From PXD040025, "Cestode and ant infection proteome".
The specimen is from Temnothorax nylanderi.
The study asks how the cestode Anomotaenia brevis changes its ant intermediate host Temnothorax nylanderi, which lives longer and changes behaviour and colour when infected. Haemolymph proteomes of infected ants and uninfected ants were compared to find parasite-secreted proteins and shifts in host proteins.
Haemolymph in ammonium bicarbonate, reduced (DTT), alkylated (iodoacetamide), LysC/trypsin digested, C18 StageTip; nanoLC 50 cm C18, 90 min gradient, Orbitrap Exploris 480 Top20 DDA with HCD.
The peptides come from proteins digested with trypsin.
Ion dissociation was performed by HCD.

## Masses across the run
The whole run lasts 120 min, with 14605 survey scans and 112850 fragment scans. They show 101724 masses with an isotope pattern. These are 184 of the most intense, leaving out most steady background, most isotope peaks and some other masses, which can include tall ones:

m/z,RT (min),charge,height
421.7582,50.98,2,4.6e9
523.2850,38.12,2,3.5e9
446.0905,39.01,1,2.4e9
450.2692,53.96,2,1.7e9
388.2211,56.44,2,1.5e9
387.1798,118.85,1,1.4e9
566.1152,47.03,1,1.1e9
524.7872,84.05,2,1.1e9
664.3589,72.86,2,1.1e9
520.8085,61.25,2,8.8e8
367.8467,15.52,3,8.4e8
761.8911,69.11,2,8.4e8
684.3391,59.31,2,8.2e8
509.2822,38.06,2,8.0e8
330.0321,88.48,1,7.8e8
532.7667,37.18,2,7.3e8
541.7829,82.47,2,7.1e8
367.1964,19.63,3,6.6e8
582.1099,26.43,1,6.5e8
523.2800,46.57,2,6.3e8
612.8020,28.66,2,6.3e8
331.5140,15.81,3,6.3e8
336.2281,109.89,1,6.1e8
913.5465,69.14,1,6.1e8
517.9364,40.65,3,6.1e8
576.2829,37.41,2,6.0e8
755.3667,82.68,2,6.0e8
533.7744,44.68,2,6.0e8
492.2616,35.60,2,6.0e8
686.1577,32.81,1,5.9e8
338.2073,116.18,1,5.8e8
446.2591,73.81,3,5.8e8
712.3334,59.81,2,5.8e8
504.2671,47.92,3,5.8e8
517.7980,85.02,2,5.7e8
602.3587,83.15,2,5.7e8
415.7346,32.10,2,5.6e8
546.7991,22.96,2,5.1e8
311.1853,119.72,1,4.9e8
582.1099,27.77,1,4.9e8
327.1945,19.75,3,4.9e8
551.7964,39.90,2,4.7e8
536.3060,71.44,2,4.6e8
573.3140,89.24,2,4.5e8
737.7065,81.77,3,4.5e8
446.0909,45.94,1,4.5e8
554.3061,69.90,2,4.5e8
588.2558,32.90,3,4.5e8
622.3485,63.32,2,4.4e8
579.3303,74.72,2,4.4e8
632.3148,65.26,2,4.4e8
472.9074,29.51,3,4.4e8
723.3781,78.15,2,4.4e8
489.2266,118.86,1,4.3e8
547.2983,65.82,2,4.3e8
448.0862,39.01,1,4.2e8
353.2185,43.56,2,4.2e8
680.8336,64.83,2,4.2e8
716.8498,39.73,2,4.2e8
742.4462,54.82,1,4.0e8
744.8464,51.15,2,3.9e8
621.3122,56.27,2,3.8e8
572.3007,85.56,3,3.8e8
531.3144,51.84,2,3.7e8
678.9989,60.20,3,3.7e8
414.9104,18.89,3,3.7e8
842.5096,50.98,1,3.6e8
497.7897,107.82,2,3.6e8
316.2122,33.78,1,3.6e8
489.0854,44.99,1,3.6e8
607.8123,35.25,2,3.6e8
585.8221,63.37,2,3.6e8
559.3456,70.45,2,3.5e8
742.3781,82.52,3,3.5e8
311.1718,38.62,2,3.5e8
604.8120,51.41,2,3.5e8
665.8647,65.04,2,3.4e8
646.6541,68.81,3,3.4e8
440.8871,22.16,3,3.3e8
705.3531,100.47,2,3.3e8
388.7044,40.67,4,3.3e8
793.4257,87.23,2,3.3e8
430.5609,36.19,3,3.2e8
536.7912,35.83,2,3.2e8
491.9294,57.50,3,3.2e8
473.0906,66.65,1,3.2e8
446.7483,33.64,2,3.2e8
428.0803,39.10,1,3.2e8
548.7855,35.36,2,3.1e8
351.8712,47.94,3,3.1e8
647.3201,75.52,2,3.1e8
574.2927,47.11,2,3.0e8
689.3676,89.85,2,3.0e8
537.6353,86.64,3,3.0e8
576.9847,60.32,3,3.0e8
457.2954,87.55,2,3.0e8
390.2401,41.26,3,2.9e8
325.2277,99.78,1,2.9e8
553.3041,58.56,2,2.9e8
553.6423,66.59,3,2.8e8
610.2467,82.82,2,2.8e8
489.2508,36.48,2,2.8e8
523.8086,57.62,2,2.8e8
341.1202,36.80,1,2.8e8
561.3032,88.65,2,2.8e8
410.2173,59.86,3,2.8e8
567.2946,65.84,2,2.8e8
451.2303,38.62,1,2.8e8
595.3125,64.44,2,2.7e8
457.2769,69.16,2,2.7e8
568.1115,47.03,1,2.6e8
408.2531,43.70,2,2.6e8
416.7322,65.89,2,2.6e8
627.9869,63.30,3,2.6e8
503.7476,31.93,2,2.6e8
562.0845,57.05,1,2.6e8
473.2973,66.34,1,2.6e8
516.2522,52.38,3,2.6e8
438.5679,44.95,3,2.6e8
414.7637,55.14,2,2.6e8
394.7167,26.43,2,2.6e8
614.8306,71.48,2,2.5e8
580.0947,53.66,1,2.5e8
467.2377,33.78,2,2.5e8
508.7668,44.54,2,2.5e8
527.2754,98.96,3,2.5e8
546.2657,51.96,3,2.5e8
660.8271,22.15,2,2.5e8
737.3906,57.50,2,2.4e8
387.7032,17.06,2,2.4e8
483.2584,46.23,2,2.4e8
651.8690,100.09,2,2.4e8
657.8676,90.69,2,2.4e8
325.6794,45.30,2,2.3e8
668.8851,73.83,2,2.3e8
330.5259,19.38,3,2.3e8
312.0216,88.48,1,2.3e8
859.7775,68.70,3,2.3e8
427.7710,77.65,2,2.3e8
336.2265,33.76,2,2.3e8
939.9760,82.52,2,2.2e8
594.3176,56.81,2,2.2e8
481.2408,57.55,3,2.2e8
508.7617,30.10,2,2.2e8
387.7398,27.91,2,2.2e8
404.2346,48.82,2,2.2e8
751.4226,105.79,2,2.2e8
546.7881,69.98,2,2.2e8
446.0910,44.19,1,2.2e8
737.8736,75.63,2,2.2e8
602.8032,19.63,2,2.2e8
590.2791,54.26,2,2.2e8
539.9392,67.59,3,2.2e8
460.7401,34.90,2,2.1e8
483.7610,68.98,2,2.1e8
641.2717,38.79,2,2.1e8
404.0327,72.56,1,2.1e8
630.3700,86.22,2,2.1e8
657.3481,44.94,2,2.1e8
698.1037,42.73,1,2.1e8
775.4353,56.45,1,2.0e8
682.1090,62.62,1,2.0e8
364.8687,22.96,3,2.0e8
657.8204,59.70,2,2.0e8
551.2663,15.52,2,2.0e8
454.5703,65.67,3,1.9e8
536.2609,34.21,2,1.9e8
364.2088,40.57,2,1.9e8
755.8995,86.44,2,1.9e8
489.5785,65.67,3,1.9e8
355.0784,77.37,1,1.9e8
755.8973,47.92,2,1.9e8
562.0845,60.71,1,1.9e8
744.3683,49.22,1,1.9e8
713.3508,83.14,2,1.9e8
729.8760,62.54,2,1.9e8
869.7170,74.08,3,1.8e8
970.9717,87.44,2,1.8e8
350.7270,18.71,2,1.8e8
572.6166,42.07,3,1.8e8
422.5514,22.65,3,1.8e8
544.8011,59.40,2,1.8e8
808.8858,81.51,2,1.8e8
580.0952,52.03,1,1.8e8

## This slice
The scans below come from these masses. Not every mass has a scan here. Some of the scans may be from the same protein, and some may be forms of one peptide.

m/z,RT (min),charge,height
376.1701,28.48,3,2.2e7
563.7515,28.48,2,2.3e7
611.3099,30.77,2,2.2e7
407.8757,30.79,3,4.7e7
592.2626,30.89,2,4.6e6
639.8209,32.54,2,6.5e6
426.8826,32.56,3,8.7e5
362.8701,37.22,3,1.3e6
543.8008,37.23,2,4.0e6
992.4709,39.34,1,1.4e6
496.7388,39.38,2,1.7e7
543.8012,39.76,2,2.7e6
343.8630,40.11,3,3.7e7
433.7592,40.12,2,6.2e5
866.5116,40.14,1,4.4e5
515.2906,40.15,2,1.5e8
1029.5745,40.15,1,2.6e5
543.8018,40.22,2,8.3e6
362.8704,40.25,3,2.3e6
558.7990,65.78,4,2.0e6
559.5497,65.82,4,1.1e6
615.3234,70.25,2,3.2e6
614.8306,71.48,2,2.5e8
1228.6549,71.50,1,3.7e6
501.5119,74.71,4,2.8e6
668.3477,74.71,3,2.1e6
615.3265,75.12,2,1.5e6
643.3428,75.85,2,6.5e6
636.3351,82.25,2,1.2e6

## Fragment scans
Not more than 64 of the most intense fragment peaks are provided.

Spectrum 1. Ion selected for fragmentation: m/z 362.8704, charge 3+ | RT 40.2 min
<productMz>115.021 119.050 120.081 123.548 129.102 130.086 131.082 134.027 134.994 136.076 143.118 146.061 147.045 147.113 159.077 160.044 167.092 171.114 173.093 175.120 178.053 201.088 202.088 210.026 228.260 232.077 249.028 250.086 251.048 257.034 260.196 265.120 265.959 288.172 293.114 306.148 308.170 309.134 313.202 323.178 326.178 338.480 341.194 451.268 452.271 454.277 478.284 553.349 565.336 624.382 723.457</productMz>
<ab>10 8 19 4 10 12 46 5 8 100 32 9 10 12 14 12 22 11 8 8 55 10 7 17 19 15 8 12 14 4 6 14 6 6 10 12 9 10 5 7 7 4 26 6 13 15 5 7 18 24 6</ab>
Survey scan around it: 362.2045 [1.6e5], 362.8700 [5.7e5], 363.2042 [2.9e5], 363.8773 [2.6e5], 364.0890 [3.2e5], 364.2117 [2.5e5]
Assignments: {"y1 +K": 147.11, "y2 +H[Carbamidomethyl]": 341.19, "y3 +I": 454.28, "y4 +V": 553.35, "y5 +A": 624.38, "y6 +V": 723.46, "b2 +YE": 293.11, "y1-H2O": 129.10, "y1-NH3": 130.09, "a2": 265.12, "imm(Y)": 136.08}
First choice: YEAVAVIH[Carbamidomethyl]K
Confidence: 0.90
Protein: Transferrin (DBV15_00836, A0A4S2KKH7, Temnothorax longispinosus)

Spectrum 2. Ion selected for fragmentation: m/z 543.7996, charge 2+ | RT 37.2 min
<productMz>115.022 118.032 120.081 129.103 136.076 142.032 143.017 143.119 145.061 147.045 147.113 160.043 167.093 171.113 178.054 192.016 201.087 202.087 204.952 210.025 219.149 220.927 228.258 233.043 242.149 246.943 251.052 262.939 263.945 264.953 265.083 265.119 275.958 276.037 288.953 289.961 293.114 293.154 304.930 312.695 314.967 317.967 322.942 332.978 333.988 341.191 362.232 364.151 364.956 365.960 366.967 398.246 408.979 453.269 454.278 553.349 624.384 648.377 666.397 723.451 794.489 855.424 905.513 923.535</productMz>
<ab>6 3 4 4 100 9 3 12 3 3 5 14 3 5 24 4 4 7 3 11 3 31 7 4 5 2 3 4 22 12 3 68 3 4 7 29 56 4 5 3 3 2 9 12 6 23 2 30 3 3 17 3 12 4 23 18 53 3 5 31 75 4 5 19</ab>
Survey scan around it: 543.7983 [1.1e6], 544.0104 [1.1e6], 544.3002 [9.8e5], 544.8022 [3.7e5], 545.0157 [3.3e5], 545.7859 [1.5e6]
The same neutral mass as scan 1, at another charge, but 3 min earlier. The peaks in common include scan 1's b2, y1, y2, y3, y4, y5 and y6.
Assignments: {"y1 +K": 147.11, "y2 +H[Carbamidomethyl]": 341.19, "y3 +I": 454.28, "y4 +V": 553.35, "y5 +A": 624.38, "y5^2": 312.70, "y6 +V": 723.45, "y6^2": 362.23, "y7 +A": 794.49, "y8 +E": 923.54, "b2 +YE": 293.11, "b3 +A": 364.15, "y1-H2O": 129.10, "y8-H2O^2": 453.27, "a2": 265.12, "AV-CO internal": 143.12, "AV internal": 171.11, "EA internal": 201.09, "AVA internal": 242.15, "imm(Y)": 136.08}
First choice: YEAVAVIH[Carbamidomethyl]K
Confidence: 0.90
Protein: Transferrin (DBV15_00836, A0A4S2KKH7, Temnothorax longispinosus)

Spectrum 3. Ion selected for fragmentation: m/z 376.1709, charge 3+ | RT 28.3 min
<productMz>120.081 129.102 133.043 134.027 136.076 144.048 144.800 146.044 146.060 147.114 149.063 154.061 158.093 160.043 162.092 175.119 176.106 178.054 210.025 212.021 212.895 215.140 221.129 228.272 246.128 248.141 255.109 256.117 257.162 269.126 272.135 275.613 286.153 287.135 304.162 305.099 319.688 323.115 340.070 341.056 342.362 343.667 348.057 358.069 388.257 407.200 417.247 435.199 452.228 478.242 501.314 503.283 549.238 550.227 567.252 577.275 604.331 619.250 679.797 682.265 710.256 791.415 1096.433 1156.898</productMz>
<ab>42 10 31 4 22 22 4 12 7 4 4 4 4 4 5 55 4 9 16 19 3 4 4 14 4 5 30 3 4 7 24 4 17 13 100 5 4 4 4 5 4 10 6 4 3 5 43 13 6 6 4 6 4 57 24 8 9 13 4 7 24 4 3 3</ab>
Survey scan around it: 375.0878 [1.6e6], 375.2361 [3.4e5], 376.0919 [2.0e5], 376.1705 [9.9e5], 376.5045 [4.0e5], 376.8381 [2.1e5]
Assignments: {"y1 +R": 175.12, "y2 +E": 304.16, "y3 +I": 417.25, "y4 +C[Carbamidomethyl]": 577.28, "b2 +DR": 272.14, "b3 +Y": 435.20, "b4 +D": 550.23, "b4^2": 275.61, "b5 +C[Carbamidomethyl]": 710.26, "y1-NH3": 158.09, "y2-H2O": 286.15, "y2-NH3": 287.14, "b2-NH3": 255.11, "a3": 407.20, "a5": 682.27, "imm(C(cam))": 133.04, "imm(Y)": 136.08}
First choice: DRYDC[Carbamidomethyl]IER
Confidence: 0.99
Protein: Transferrin (DBV15_00836, A0A4S2KKH7, Temnothorax longispinosus)

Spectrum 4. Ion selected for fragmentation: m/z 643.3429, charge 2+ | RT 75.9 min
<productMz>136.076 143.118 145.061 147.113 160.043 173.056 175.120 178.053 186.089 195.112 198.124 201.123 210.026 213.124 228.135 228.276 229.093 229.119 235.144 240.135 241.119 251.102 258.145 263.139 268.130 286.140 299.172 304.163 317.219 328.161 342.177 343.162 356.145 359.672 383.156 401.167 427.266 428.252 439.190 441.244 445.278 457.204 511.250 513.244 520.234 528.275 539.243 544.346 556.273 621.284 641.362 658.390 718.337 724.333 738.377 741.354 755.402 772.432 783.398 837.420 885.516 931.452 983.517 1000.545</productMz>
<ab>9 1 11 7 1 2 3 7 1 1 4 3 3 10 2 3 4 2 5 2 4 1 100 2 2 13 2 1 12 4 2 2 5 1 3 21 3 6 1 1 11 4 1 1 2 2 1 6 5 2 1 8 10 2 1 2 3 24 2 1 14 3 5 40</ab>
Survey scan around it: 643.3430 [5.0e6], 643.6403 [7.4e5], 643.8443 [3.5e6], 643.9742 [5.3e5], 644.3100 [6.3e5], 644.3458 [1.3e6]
Assignments: {"y1 +K": 147.11, "y3 +GL": 317.22, "y4 +Q": 445.28, "y5 +V": 544.35, "y6 +N": 658.39, "y7 +N": 772.43, "y8 +I": 885.52, "y9 +D": 1000.55, "b1 +[Carbamidomethyl]-D": 173.06, "b2 +L": 286.14, "b3 +D": 401.17, "y4-H2O": 427.27, "y4-NH3": 428.25, "y6-NH3": 641.36, "y7-NH3": 755.40, "y9-NH3": 983.52, "b2-H2O": 268.13, "b3-H2O": 383.16, "b6-H2O": 724.33, "a1": 145.06, "a2": 258.15, "QG internal": 186.09, "LD-CO internal": 201.12, "IN internal": 228.14, "NN internal": 229.09, "LD internal": 229.12, "QGL internal": 299.17, "NNV internal": 328.16, "INN internal": 342.18, "DIN internal": 343.16, "INNV internal": 441.24, "DINN internal": 457.20}
First choice: [Carbamidomethyl]-DLDINNVQGLK
Confidence: 0.60
Lower-ranked matches: D[Carbamidomethyl]LDINNVQGLK, 0.25
The site of the modification is ambiguous.
Protein: Transferrin (DBV15_00836, A0A4S2KKH7, Temnothorax longispinosus)

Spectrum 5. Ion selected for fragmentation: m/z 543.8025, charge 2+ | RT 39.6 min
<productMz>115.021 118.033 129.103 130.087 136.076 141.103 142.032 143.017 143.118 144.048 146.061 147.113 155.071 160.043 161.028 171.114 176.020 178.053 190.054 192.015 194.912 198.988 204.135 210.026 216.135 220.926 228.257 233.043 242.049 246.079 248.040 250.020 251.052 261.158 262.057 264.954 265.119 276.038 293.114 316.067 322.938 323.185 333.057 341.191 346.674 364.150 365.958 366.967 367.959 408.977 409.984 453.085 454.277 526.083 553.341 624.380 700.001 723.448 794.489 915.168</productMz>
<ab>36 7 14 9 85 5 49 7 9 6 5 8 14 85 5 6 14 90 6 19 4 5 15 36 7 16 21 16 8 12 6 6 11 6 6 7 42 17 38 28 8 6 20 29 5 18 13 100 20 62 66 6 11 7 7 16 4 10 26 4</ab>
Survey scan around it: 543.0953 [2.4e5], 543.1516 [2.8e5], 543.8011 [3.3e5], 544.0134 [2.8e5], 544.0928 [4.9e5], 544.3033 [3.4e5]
The same neutral mass as scan 1, in a different charge state. Recurring here: scan 1's b2, y1, y2, y3, y4, y5 and y6.
Assignments: {"y1 +K": 147.11, "y2 +H[Carbamidomethyl]": 341.19, "y3 +I": 454.28, "y4 +V": 553.34, "y5 +A": 624.38, "y6 +V": 723.45, "y7 +A": 794.49, "b2 +YE": 293.11, "b3 +A": 364.15, "y1-H2O": 129.10, "y1-NH3": 130.09, "y2-H2O": 323.19, "a2": 265.12, "imm(Y)": 136.08}
First choice: YEAVAVIH[Carbamidomethyl]K
Confidence: 0.75
Protein: Transferrin (DBV15_00836, A0A4S2KKH7, Temnothorax longispinosus), if the peptide is right

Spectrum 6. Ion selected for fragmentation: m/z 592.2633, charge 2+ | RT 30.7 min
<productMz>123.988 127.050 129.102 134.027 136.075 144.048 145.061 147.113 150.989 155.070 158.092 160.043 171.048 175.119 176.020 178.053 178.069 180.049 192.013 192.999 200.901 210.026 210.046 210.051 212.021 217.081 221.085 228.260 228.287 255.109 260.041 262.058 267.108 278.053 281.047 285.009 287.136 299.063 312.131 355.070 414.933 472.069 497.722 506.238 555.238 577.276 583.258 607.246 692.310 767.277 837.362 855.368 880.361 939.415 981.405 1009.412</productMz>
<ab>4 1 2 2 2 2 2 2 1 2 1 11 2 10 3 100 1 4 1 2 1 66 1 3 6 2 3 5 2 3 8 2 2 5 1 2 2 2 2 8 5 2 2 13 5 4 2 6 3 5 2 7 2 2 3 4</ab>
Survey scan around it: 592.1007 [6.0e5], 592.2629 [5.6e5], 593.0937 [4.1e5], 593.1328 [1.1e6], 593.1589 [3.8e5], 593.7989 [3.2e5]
Assignments: {"y1 +R": 175.12, "y4 +C[Carbamidomethyl]IE": 577.28, "y6 +YD": 855.37, "y7^2 +R": 506.24, "b4": 607.25, "b5 +C[Carbamidomethyl]": 767.28, "b6 +I": 880.36, "b7 +E": 1009.41, "y1-NH3": 158.09, "y2-NH3": 287.14, "y6-H2O": 837.36, "y7-NH3^2": 497.72, "b2-NH3": 312.13, "a1": 145.06, "a7": 981.41, "parent-H2O^2": 583.26, "imm(Y)": 136.08}
First choice: [Carbamidomethyl]-DRYDC[Carbamidomethyl]IER
Confidence: 0.50
Lower-ranked matches: D[Carbamidomethyl]RYDC[Carbamidomethyl]IER, 0.40
The site of the modification is ambiguous.
Protein: Transferrin (DBV15_00836, A0A4S2KKH7, Temnothorax longispinosus)

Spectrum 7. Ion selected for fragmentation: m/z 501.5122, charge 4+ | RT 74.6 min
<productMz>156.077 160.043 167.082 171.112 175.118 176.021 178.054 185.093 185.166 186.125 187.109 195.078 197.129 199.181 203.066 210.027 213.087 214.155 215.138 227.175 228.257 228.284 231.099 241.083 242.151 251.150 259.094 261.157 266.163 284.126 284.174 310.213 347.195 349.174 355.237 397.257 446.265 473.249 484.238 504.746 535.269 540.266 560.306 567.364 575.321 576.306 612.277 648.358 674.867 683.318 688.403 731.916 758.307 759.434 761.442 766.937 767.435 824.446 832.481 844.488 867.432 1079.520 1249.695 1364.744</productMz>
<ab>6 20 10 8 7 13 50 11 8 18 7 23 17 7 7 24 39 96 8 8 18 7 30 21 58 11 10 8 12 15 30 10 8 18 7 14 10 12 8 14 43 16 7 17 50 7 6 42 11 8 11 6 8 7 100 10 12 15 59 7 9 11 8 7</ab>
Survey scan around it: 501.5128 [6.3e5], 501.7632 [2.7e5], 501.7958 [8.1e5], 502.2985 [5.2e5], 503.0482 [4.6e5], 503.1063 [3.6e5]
Assignments: {"y2 +HK": 284.17, "y3 +I": 397.26, "y5 +AV": 567.36, "y11^2": 674.87, "y13^2 +AI": 766.94, "y14^2 +D": 824.45, "b2 +EE": 259.09, "y2-H2O": 266.16, "b2-H2O": 241.08, "a2": 231.10, "y13^2 13C": 767.44}
First choice: EEPDAIYRYEAVAVIHK
Confidence: 0.90
Protein: Transferrin (DBV15_00836, A0A4S2KKH7, Temnothorax longispinosus)

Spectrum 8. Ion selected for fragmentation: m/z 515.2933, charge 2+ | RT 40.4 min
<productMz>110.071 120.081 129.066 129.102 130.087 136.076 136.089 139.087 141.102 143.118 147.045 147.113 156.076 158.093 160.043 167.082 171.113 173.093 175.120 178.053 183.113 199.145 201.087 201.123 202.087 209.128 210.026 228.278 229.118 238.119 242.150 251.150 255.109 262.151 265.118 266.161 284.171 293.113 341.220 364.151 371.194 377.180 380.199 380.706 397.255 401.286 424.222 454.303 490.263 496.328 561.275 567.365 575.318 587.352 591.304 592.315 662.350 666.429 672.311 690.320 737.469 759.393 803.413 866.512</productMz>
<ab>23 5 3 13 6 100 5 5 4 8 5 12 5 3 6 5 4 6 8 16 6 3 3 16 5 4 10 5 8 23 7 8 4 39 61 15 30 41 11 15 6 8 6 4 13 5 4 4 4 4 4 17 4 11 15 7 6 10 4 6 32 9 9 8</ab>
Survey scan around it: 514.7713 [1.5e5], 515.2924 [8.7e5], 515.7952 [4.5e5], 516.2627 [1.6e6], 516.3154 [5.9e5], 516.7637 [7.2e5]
Against scan 2, this peptide measures about 57.01 Da lighter. Recurring here: scan 2's b2, b3 and y1. Shifted by that mass: that scan's y2 to 284.17, y3 to 397.26, y4 to 496.33, y5 to 567.37, y6 to 666.43.
Assignments: {"y1 +K": 147.11, "y2 +H": 284.17, "y3 +I": 397.26, "y4 +V": 496.33, "y5 +A": 567.37, "y6 +V": 666.43, "y7 +A": 737.47, "y8 +E": 866.51, "b2 +YE": 293.11, "b3 +A": 364.15, "y1-H2O": 129.10, "y1-NH3": 130.09, "y2-H2O": 266.16, "a2": 265.12, "AV-CO internal": 143.12, "AV internal": 171.11, "EA-CO internal": 173.09, "EA internal": 201.09, "AVA internal": 242.15, "IH internal": 251.15, "AVAV internal": 341.22, "EAVA internal": 371.19, "imm(H)": 110.07, "imm(Y)": 136.08}
First choice: YEAVAVIHK
Confidence: 0.99
Protein: Transferrin (DBV15_00836, A0A4S2KKH7, Temnothorax longispinosus)

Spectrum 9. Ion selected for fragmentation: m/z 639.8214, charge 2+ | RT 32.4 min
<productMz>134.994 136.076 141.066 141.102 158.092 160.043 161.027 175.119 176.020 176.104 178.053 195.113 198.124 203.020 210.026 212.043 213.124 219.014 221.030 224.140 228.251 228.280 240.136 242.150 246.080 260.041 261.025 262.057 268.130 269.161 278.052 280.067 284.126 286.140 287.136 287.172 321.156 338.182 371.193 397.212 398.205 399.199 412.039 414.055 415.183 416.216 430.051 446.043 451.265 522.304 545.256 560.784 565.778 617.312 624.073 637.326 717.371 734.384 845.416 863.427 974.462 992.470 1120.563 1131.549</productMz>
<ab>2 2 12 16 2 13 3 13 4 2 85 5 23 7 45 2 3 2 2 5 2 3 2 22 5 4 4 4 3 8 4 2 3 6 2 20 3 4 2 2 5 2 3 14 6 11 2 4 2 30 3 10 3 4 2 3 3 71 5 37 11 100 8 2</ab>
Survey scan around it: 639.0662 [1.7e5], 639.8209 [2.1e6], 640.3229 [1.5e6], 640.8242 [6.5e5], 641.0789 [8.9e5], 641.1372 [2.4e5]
Assignments: {"y1 +R": 175.12, "y2 +Y": 338.18, "y3 +I": 451.27, "y4 +A": 522.30, "y5 +D": 637.33, "y6 +P": 734.38, "y7 +E": 863.43, "y8 +E": 992.47, "y9 +K": 1120.56, "y9^2": 560.78, "b2 +[Carbamidomethyl]-TK": 287.17, "b3 +E": 416.22, "b4 +E": 545.26, "y1-NH3": 158.09, "y2-NH3": 321.16, "y7-H2O": 845.42, "y8-H2O": 974.46, "b2-H2O": 269.16, "b3-H2O": 398.21, "PDA internal": 284.13, "imm(Y)": 136.08}
First choice: [Carbamidomethyl]-TKEEPDAIYR
Confidence: 0.85
Protein: Transferrin (DBV15_00836, A0A4S2KKH7, Temnothorax longispinosus)

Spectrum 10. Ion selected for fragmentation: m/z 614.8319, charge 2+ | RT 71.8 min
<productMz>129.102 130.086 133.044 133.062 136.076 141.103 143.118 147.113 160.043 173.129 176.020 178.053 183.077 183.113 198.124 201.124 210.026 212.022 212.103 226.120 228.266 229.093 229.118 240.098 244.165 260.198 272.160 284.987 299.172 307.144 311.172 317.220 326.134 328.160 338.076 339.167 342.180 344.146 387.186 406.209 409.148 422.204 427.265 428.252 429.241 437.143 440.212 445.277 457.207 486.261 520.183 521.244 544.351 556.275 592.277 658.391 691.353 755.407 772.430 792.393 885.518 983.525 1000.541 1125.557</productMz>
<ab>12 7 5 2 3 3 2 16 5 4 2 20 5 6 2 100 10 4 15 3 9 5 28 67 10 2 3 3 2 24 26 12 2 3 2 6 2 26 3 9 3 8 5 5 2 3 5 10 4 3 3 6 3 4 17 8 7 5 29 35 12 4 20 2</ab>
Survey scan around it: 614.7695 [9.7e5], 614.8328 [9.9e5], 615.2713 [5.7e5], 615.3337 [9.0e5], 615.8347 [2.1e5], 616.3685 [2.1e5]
Assignments: {"y1 +K": 147.11, "y2 +L": 260.20, "y3 +G": 317.22, "y4 +Q": 445.28, "y5 +V": 544.35, "y6 +N": 658.39, "y7 +N": 772.43, "y8 +I": 885.52, "y9 +D": 1000.54, "b2 +DL": 229.12, "b3 +D": 344.15, "y1-H2O": 129.10, "y1-NH3": 130.09, "y4-H2O": 427.27, "y4-NH3": 428.25, "y7-NH3": 755.41, "y9-NH3": 983.53, "b3-H2O": 326.13, "a2": 201.12, "NN internal": 229.09, "QGL internal": 299.17, "NNV internal": 328.16, "INN internal": 342.18, "DINN internal": 457.21}
First choice: DLDINNVQGLK
Confidence: 0.99
Protein: Transferrin (DBV15_00836, A0A4S2KKH7, Temnothorax longispinosus)

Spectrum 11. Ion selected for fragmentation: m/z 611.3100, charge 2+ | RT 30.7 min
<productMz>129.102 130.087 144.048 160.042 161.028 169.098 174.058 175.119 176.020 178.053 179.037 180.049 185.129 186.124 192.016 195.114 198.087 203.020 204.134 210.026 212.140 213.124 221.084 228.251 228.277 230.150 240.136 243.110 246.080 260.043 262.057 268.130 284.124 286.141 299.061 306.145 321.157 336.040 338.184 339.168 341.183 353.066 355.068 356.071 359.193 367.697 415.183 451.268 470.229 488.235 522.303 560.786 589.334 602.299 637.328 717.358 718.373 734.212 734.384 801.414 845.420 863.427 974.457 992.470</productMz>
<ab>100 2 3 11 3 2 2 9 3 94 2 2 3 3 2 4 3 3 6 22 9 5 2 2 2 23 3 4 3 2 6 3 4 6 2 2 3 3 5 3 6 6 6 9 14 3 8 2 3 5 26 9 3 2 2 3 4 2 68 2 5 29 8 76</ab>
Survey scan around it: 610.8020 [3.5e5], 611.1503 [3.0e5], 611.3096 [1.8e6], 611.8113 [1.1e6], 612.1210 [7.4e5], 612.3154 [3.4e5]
Against scan 9, this peptide measures about 57.02 Da lighter. Recurring here: that scan's y2, y3, y4, y5, y6, y7, y8 and y9^2. Moved by the same mass: that scan's b2 to 230.15, b3 to 359.19, b4 to 488.24.
Assignments: {"y1 +R": 175.12, "y2 +Y": 338.18, "y3 +I": 451.27, "y4 +A": 522.30, "y5 +D": 637.33, "y6 +P": 734.38, "y6^2": 367.70, "y7 +E": 863.43, "y8 +E": 992.47, "y9^2 +K": 560.79, "b2 +TK": 230.15, "b3 +E": 359.19, "b4 +E": 488.24, "y2-NH3": 321.16, "y6-NH3": 717.36, "y7-H2O": 845.42, "y8-H2O": 974.46, "b2-H2O": 212.14, "b2-NH3": 213.12, "b3-H2O": 341.18, "b4-H2O": 470.23, "parent-H2O^2": 602.30, "AI internal": 185.13, "PDA internal": 284.12}
First choice: TKEEPDAIYR
Confidence: 0.99
Protein: Transferrin (DBV15_00836, A0A4S2KKH7, Temnothorax longispinosus)

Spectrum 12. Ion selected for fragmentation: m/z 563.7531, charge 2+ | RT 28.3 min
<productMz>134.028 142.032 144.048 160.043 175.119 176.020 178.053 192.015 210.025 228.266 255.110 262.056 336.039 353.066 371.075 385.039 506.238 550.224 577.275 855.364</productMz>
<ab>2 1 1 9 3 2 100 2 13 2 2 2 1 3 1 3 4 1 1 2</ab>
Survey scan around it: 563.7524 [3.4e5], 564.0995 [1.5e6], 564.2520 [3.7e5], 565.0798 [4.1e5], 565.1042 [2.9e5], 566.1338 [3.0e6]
The same neutral mass as scan 3, at another charge and at about the same time. Shared peaks include scan 3's b4, y1 and y4.
Assignments: {"y1 +R": 175.12, "y4 +C[Carbamidomethyl]IE": 577.28, "y6 +YD": 855.36, "y7^2 +R": 506.24, "b4": 550.22, "b2-NH3": 255.11}
First choice: DRYDC[Carbamidomethyl]IER
Confidence: 0.90
Protein: Transferrin (DBV15_00836, A0A4S2KKH7, Temnothorax longispinosus)

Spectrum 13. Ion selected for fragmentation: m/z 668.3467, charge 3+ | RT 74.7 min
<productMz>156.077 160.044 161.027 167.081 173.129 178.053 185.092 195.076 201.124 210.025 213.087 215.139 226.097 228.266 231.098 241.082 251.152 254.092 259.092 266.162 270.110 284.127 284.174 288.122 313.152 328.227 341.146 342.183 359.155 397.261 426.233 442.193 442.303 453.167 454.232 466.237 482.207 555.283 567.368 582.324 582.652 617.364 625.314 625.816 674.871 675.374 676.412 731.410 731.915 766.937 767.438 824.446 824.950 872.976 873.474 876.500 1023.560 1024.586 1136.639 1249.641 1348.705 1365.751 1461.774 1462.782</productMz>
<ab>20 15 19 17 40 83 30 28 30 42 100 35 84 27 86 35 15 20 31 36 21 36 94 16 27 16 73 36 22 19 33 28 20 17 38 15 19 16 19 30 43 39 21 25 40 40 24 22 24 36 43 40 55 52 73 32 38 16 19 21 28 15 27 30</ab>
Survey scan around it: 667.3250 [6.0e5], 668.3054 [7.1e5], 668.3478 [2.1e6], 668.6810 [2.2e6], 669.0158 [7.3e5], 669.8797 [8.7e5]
Same neutral mass as scan 7, at another charge and at about the same time. Recurring here: that scan's b2, y2, y3, y5, y11^2, y13^2 and y14^2.
Assignments: {"y2 +HK": 284.17, "y3 +I": 397.26, "y5 +AV": 567.37, "y11^2": 674.87, "y12^2 +I": 731.41, "y13^2 +A": 766.94, "y14^2 +D": 824.45, "y15^2 +P": 872.98, "y15^3": 582.32, "b2 +EE": 259.09, "y2-H2O": 266.16, "b2-H2O": 241.08, "b4-H2O": 453.17, "a2": 231.10, "PDA internal": 284.13, "y11^2 13C": 675.37, "y12^2 13C": 731.92, "y13^2 13C": 767.44, "y14^2 13C": 824.95, "y15^2 13C": 873.47}
First choice: EEPDAIYRYEAVAVIHK
Confidence: 0.99
Protein: Transferrin (DBV15_00836, A0A4S2KKH7, Temnothorax longispinosus)
Likely interfering peptide: SLIFEAPHPVVK (2+, m/z 668.89): b2 201.12, y4 442.30, y6 676.41, y8 876.50, y9 1023.56

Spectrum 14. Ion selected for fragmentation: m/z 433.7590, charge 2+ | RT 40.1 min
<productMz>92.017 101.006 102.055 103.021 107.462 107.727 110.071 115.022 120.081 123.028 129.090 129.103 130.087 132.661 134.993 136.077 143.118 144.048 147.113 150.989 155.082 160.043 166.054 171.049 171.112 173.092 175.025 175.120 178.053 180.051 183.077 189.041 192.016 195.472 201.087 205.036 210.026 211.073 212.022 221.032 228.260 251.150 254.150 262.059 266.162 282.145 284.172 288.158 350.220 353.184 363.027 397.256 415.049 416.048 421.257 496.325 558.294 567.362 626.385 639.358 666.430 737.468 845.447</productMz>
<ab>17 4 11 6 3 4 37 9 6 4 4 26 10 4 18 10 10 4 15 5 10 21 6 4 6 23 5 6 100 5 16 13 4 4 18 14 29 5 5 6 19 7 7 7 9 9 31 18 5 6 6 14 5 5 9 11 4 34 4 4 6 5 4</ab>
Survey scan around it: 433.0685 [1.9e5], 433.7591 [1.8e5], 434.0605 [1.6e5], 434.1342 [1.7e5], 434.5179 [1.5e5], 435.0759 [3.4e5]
Compared with scan 8, the neutral mass is about 163.07 Da lighter. The two peak together, so the shorter may have broken off the longer in the ion source. Recurring here: scan 8's y1, y2, y3, y4, y5, y6 and y7. Moved by the same mass: that scan's b3 to 201.09 (b2 here).
Assignments: {"y1 +K": 147.11, "y2 +H": 284.17, "y3 +I": 397.26, "y4 +V": 496.33, "y5 +A": 567.36, "y6 +V": 666.43, "y7 +A": 737.47, "b2 +EA": 201.09, "y1-H2O": 129.10, "y1-NH3": 130.09, "y2-H2O": 266.16, "b2-H2O": 183.08, "b3-H2O": 282.15, "b4-H2O": 353.18, "a1": 102.06, "a2": 173.09, "VIH internal": 350.22, "AVIH internal": 421.26, "imm(H)": 110.07}
First choice: EAVAVIHK
Confidence: 0.99
Protein: Transferrin (DBV15_00836, A0A4S2KKH7, Temnothorax longispinosus)

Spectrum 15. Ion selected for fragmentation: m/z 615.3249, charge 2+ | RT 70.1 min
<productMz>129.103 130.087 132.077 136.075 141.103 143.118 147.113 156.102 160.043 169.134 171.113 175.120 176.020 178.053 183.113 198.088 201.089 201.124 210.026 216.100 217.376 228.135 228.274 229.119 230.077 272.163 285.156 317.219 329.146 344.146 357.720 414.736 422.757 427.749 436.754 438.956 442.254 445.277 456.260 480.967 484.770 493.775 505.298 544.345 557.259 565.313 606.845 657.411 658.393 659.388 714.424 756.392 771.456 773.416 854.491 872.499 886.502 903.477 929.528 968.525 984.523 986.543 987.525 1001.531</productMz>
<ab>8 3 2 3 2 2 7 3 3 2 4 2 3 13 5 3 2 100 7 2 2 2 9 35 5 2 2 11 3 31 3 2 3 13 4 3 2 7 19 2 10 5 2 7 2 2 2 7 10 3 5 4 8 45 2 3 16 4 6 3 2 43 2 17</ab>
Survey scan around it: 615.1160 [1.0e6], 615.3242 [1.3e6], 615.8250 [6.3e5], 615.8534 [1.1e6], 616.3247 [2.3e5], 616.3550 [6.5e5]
Against scan 10, this peptide measures about 0.99 Da heavier. The peaks in common include scan 10's b2, b3, y1, y3, y4, y5 and y6. Moved by the same mass: that scan's y7 to 773.42, y8 to 886.50, y9 to 1001.53.
Assignments: {"y1 +K": 147.11, "y3 +GL": 317.22, "y4 +Q": 445.28, "y5 +V": 544.35, "y6 +N": 658.39, "y7 +N[Deamidated]": 773.42, "y8 +I": 886.50, "y9 +D": 1001.53, "b2 +DL": 229.12, "b3 +D": 344.15, "y1-H2O": 129.10, "y1-NH3": 130.09, "y7-NH3": 756.39, "a2": 201.12, "GL-CO internal": 143.12, "GL internal": 171.11, "VQ internal": 228.14, "N[Deamidated]N internal": 230.08, "VQG internal": 285.16, "N[Deamidated]NV internal": 329.15}
First choice: DLDIN[Deamidated]NVQGLK
Confidence: 0.95
Lower-ranked matches: DLDINN[Deamidated]VQGLK, 0.05
The site of the modification is ambiguous.
Protein: Transferrin (DBV15_00836, A0A4S2KKH7, Temnothorax longispinosus)

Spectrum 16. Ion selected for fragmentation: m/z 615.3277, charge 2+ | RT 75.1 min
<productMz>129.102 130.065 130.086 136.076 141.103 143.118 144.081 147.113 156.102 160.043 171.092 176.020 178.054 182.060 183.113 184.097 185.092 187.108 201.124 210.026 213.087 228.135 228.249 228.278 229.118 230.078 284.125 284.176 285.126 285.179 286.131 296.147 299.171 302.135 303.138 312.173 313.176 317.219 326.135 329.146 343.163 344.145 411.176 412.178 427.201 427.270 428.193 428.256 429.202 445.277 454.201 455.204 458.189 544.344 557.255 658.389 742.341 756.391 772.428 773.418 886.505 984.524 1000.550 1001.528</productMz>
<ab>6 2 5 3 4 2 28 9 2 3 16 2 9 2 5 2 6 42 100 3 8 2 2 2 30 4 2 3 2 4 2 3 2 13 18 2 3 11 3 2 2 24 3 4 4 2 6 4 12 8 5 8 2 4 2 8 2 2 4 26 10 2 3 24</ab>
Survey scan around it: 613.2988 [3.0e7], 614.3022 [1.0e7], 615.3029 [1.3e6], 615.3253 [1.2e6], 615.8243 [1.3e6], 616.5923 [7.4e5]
Same precursor as scan 15, but 5 min later. Shared peaks include that scan's y1, y3, y4, y5, y6, y7, y8 and y9.
Assignments: {"y1 +K": 147.11, "y3 +GL": 317.22, "y4 +Q": 445.28, "y5 +V": 544.34, "y6 +N": 658.39, "y7 +N[Deamidated]": 773.42, "y8 +I": 886.51, "y9 +D": 1001.53, "b2 +DL": 229.12, "b3 +D": 344.15, "y1-H2O": 129.10, "y1-NH3": 130.09, "y4-H2O": 427.27, "y7-NH3": 756.39, "b3-H2O": 326.14, "a2": 201.12, "VQ internal": 228.14, "N[Deamidated]N internal": 230.08, "QGL internal": 299.17, "N[Deamidated]NV internal": 329.15, "IN[Deamidated]N internal": 343.16, "DIN[Deamidated]N internal": 458.19}
First choice: DLDIN[Deamidated]NVQGLK
Confidence: 0.85
Protein: Transferrin (DBV15_00836, A0A4S2KKH7, Temnothorax longispinosus)

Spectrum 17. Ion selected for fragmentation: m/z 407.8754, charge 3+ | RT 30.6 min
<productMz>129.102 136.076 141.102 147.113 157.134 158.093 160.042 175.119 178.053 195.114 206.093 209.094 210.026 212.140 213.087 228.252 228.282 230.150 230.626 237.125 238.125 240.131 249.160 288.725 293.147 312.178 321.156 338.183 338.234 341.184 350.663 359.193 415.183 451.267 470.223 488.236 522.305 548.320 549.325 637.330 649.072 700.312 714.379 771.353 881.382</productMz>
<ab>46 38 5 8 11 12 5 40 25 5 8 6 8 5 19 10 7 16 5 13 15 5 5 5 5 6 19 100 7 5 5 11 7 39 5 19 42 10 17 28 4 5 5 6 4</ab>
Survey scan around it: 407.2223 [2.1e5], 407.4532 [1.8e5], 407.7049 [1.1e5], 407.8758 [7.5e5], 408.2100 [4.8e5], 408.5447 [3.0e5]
The same neutral mass as scan 11, in a different charge state and at about the same time. Shared peaks include scan 11's b2, b3, b4, y1, y2, y3, y4 and y5.
Assignments: {"y1 +R": 175.12, "y2 +Y": 338.18, "y3 +I": 451.27, "y4 +A": 522.31, "y5 +D": 637.33, "b2 +TK": 230.15, "b3 +E": 359.19, "b4 +E": 488.24, "b5^2 +P": 293.15, "b6 +D": 700.31, "b6^2": 350.66, "b7 +A": 771.35, "y1-NH3": 158.09, "y2-NH3": 321.16, "b2-H2O": 212.14, "b3-H2O": 341.18, "b4-H2O": 470.22, "PD internal": 213.09, "imm(Y)": 136.08}
First choice: TKEEPDAIYR
Confidence: 0.99
Protein: Transferrin (DBV15_00836, A0A4S2KKH7, Temnothorax longispinosus)

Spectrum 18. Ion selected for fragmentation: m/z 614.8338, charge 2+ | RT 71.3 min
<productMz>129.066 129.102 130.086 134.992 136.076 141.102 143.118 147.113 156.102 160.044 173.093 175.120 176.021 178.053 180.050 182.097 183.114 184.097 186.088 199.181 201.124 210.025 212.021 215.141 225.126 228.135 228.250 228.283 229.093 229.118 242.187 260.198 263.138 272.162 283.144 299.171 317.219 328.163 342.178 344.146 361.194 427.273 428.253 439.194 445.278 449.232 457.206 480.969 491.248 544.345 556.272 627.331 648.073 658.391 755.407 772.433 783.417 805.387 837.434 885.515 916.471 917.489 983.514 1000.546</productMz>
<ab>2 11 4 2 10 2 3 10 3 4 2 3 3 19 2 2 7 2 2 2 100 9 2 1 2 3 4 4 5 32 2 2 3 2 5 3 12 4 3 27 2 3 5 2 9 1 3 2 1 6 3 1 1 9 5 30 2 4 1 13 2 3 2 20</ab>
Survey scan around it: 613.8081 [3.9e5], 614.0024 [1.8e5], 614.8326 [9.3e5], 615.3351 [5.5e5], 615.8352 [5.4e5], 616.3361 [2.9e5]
The same precursor as scan 10. Recurring here: scan 10's y2, y3, y4, y5, y6, y7, y8 and y9.
Assignments: {"y1 +K": 147.11, "y2 +L": 260.20, "y3 +G": 317.22, "y4 +Q": 445.28, "y5 +V": 544.35, "y6 +N": 658.39, "y7 +N": 772.43, "y8 +I": 885.52, "y9 +D": 1000.55, "b2 +DL": 229.12, "b3 +D": 344.15, "y1-H2O": 129.10, "y1-NH3": 130.09, "y2-H2O": 242.19, "y4-NH3": 428.25, "y7-NH3": 755.41, "y9-NH3": 983.51, "a2": 201.12, "QG internal": 186.09, "IN internal": 228.14, "NN internal": 229.09, "QGL internal": 299.17, "NNV internal": 328.16, "INN internal": 342.18, "DINN internal": 457.21}
First choice: DLDINNVQGLK
Confidence: 0.99
Protein: Transferrin (DBV15_00836, A0A4S2KKH7, Temnothorax longispinosus)

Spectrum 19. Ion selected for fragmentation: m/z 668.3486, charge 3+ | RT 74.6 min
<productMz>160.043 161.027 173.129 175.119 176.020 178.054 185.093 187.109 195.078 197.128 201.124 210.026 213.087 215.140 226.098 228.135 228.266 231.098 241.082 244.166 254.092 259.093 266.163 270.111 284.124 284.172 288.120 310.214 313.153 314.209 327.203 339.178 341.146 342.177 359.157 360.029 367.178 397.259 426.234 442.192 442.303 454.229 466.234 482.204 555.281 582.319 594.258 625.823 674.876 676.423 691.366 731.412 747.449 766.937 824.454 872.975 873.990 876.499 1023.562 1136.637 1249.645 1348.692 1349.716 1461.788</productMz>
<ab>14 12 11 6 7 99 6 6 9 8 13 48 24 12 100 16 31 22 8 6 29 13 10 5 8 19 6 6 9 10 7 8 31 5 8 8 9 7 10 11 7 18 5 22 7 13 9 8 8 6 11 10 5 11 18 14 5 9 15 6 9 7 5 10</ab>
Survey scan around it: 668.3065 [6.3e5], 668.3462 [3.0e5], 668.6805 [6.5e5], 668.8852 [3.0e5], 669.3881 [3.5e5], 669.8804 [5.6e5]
Same neutral mass as scan 7, at another charge and at about the same time. The peaks in common include that scan's b2, y2, y3, y11^2, y13^2 and y14^2.
Assignments: {"y2 +HK": 284.17, "y3 +I": 397.26, "y11^2": 674.88, "y12^2 +I": 731.41, "y13^2 +A": 766.94, "y14^2 +D": 824.45, "y15^2 +P": 872.98, "y15^3": 582.32, "b2 +EE": 259.09, "y2-H2O": 266.16, "b2-H2O": 241.08, "a2": 231.10}
First choice: EEPDAIYRYEAVAVIHK
Confidence: 0.90
Protein: Transferrin (DBV15_00836, A0A4S2KKH7, Temnothorax longispinosus)
Likely interfering peptide: SLIFEAPHPVVK (2+, m/z 668.89): b2 201.12, b3 314.21, y4 442.30, y8 876.50, y9 1023.56

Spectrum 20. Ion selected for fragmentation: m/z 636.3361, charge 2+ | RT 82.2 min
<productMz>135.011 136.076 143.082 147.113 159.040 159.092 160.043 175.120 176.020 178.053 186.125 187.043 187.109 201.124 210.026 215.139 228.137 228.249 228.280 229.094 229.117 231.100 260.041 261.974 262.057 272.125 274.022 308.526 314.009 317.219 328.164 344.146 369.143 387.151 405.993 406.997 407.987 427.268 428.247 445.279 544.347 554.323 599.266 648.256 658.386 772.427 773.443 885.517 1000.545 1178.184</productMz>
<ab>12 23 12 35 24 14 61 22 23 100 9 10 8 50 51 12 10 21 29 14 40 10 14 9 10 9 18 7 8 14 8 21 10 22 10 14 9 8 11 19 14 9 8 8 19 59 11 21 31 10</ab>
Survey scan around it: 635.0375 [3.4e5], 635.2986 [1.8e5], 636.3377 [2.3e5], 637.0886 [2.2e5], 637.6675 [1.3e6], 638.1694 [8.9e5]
Relative to scan 18, this peptide measures about 43.00 Da heavier. The peaks in common include that scan's y1, y3, y4, y5, y6, y7, y8 and y9. Shifted by that mass: that scan's b2 to 272.13, b3 to 387.15.
Assignments: {"y1 +K": 147.11, "y3 +GL": 317.22, "y4 +Q": 445.28, "y5 +V": 544.35, "y6 +N": 658.39, "y7 +N": 772.43, "y8 +I": 885.52, "y9 +D": 1000.55, "b1 +[Carbamyl]-D": 159.04, "b2 +L": 272.13, "b3 +D": 387.15, "y4-H2O": 427.27, "y4-NH3": 428.25, "b3-H2O": 369.14, "NNV internal": 328.16}
First choice: [Carbamyl]-DLDINNVQGLK
Confidence: 0.85
Protein: Transferrin (DBV15_00836, A0A4S2KKH7, Temnothorax longispinosus)

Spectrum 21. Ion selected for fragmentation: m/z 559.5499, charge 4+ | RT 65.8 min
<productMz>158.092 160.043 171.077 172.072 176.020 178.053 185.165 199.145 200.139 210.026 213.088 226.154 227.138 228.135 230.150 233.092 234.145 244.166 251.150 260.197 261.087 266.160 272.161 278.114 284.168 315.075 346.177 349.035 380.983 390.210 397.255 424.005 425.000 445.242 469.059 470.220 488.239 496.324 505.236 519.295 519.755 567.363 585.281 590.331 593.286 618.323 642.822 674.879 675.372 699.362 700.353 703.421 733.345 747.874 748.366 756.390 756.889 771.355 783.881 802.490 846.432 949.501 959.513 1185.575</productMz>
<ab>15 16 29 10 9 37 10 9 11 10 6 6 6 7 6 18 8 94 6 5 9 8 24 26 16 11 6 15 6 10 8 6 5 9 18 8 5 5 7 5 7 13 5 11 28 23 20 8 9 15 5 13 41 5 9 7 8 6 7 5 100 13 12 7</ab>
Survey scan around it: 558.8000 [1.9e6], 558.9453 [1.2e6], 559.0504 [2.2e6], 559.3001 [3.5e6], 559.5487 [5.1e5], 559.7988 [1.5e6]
Assignments: {"y2 +HK": 284.17, "y3 +I": 397.26, "y4 +V": 496.32, "y5 +A": 567.36, "y11^2": 674.88, "b2 +TK": 230.15, "b4 +EE": 488.24, "b5 +P": 585.28, "b7 +DA": 771.36, "b12^2": 748.37, "b13^2 +A": 783.88, "y2-H2O": 266.16, "b4-H2O": 470.22, "b10-H2O": 1185.58}
First choice: TKEEPDAIYRYEAVAVIHK selected as M+3
Confidence: 0.90
Protein: Transferrin (DBV15_00836, A0A4S2KKH7, Temnothorax longispinosus)

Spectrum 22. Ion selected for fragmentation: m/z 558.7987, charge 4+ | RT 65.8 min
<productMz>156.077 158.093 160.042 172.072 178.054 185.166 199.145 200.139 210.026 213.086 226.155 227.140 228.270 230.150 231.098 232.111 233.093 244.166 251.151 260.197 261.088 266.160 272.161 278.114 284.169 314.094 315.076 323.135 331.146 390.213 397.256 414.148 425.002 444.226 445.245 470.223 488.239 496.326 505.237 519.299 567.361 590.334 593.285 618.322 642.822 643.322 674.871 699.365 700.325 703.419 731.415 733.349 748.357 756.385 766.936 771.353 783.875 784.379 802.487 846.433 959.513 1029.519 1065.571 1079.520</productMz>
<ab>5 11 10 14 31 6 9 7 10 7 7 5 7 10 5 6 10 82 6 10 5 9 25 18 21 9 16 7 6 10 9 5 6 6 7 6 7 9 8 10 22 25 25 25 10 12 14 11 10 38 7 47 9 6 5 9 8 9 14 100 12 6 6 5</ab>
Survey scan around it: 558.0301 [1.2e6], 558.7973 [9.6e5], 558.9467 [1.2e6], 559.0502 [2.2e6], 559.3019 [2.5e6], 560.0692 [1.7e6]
Against scan 19, the neutral mass is about 229.14 Da heavier. The peaks in common include scan 19's y2, y3, y11^2, y12^2 and y13^2. Moved by the same mass: scan 19's b2 to 488.24 (b4 here).
Assignments: {"y2 +HK": 284.17, "y3 +I": 397.26, "y4 +V": 496.33, "y5 +A": 567.36, "y11^2": 674.87, "y12^2 +I": 731.42, "y13^2 +A": 766.94, "b2 +TK": 230.15, "b4 +EE": 488.24, "b7 +PDA": 771.35, "b12^2": 748.36, "b13^2 +A": 783.88, "y2-H2O": 266.16, "b4-H2O": 470.22, "b13^2 13C": 784.38}
First choice: TKEEPDAIYRYEAVAVIHK
Confidence: 0.99
Protein: Transferrin (DBV15_00836, A0A4S2KKH7, Temnothorax longispinosus)

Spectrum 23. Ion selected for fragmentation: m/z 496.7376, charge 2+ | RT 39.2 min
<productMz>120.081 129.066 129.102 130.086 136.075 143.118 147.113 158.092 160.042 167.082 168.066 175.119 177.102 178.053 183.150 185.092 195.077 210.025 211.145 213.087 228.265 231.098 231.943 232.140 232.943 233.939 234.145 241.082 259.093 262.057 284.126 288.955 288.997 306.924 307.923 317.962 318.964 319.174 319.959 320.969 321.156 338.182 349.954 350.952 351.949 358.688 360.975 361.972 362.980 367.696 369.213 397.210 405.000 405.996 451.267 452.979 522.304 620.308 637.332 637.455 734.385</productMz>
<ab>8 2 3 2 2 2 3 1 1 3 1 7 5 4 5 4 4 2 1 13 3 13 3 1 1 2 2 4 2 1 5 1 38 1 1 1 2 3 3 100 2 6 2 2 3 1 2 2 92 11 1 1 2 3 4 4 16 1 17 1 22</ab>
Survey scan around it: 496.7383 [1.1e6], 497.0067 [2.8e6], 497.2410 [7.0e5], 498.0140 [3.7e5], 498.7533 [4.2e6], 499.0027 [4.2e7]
Compared with scan 17, this peptide measures about 229.14 Da lighter. Recurring here: that scan's y1, y2, y3, y4 and y5. Moved by the same mass: that scan's b4 to 259.09 (b2 here).
Assignments: {"y1 +R": 175.12, "y2 +Y": 338.18, "y3 +I": 451.27, "y4 +A": 522.30, "y5 +D": 637.33, "y6 +P": 734.39, "y6^2": 367.70, "b2 +EE": 259.09, "y1-NH3": 158.09, "y2-NH3": 321.16, "y5-NH3": 620.31, "y6-H2O^2": 358.69, "b2-H2O": 241.08, "a2": 231.10, "PDA internal": 284.13, "PDAI internal": 397.21, "imm(Y)": 136.08}
First choice: EEPDAIYR
Confidence: 0.99
Protein: Transferrin (DBV15_00836, A0A4S2KKH7, Temnothorax longispinosus)

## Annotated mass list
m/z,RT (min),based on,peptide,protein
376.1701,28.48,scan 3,DRYDC[Carbamidomethyl]IER,Transferrin (A0A4S2KKH7)
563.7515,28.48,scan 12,DRYDC[Carbamidomethyl]IER,Transferrin (A0A4S2KKH7)
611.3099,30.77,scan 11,TKEEPDAIYR,Transferrin (A0A4S2KKH7)
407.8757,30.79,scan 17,TKEEPDAIYR,Transferrin (A0A4S2KKH7)
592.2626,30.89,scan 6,[Carbamidomethyl]-DRYDC[Carbamidomethyl]IER (site uncertain),Transferrin (A0A4S2KKH7)
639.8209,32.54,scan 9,[Carbamidomethyl]-TKEEPDAIYR,Transferrin (A0A4S2KKH7)
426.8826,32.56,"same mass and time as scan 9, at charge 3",[Carbamidomethyl]-TKEEPDAIYR,Transferrin (A0A4S2KKH7)
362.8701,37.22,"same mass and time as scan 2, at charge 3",YEAVAVIH[Carbamidomethyl]K,Transferrin (A0A4S2KKH7)
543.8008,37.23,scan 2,YEAVAVIH[Carbamidomethyl]K,Transferrin (A0A4S2KKH7)
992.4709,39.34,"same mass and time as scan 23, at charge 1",EEPDAIYR,Transferrin (A0A4S2KKH7)
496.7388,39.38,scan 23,EEPDAIYR,Transferrin (A0A4S2KKH7)
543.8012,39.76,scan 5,YEAVAVIH[Carbamidomethyl]K (uncertain),"Transferrin (A0A4S2KKH7), if the peptide is right"
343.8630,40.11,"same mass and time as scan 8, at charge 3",YEAVAVIHK,Transferrin (A0A4S2KKH7)
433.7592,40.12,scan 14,EAVAVIHK,Transferrin (A0A4S2KKH7)
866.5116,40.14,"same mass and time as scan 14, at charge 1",EAVAVIHK,Transferrin (A0A4S2KKH7)
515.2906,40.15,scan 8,YEAVAVIHK,Transferrin (A0A4S2KKH7)
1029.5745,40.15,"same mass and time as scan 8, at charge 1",YEAVAVIHK,Transferrin (A0A4S2KKH7)
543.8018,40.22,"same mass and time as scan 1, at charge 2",YEAVAVIH[Carbamidomethyl]K,Transferrin (A0A4S2KKH7)
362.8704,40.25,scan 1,YEAVAVIH[Carbamidomethyl]K,Transferrin (A0A4S2KKH7)
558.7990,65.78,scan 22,TKEEPDAIYRYEAVAVIHK,Transferrin (A0A4S2KKH7)
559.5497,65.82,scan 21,TKEEPDAIYRYEAVAVIHK selected as M+3,Transferrin (A0A4S2KKH7)
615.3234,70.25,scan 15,DLDIN[Deamidated]NVQGLK (site uncertain),Transferrin (A0A4S2KKH7)
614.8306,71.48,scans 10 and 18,DLDINNVQGLK,Transferrin (A0A4S2KKH7)
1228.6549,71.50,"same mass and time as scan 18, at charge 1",DLDINNVQGLK,Transferrin (A0A4S2KKH7)
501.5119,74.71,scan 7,EEPDAIYRYEAVAVIHK,Transferrin (A0A4S2KKH7)
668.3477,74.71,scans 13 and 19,EEPDAIYRYEAVAVIHK,Transferrin (A0A4S2KKH7)
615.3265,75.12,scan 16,DLDIN[Deamidated]NVQGLK,Transferrin (A0A4S2KKH7)
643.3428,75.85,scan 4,[Carbamidomethyl]-DLDINNVQGLK (site uncertain),Transferrin (A0A4S2KKH7)
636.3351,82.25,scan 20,[Carbamyl]-DLDINNVQGLK,Transferrin (A0A4S2KKH7)

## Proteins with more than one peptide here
- Scans 1, 2, 3, 4, 6, 7, 8, 9, 10, 11, 12, 13, 14, 15, 16, 17, 18, 19, 20, 21, 22 and 23: 8 peptides of Transferrin (DBV15_00836, A0A4S2KKH7, Temnothorax longispinosus). These scans cover residues 58-65 and 103-132 of its 711 residues. Scan 5 may belong here too.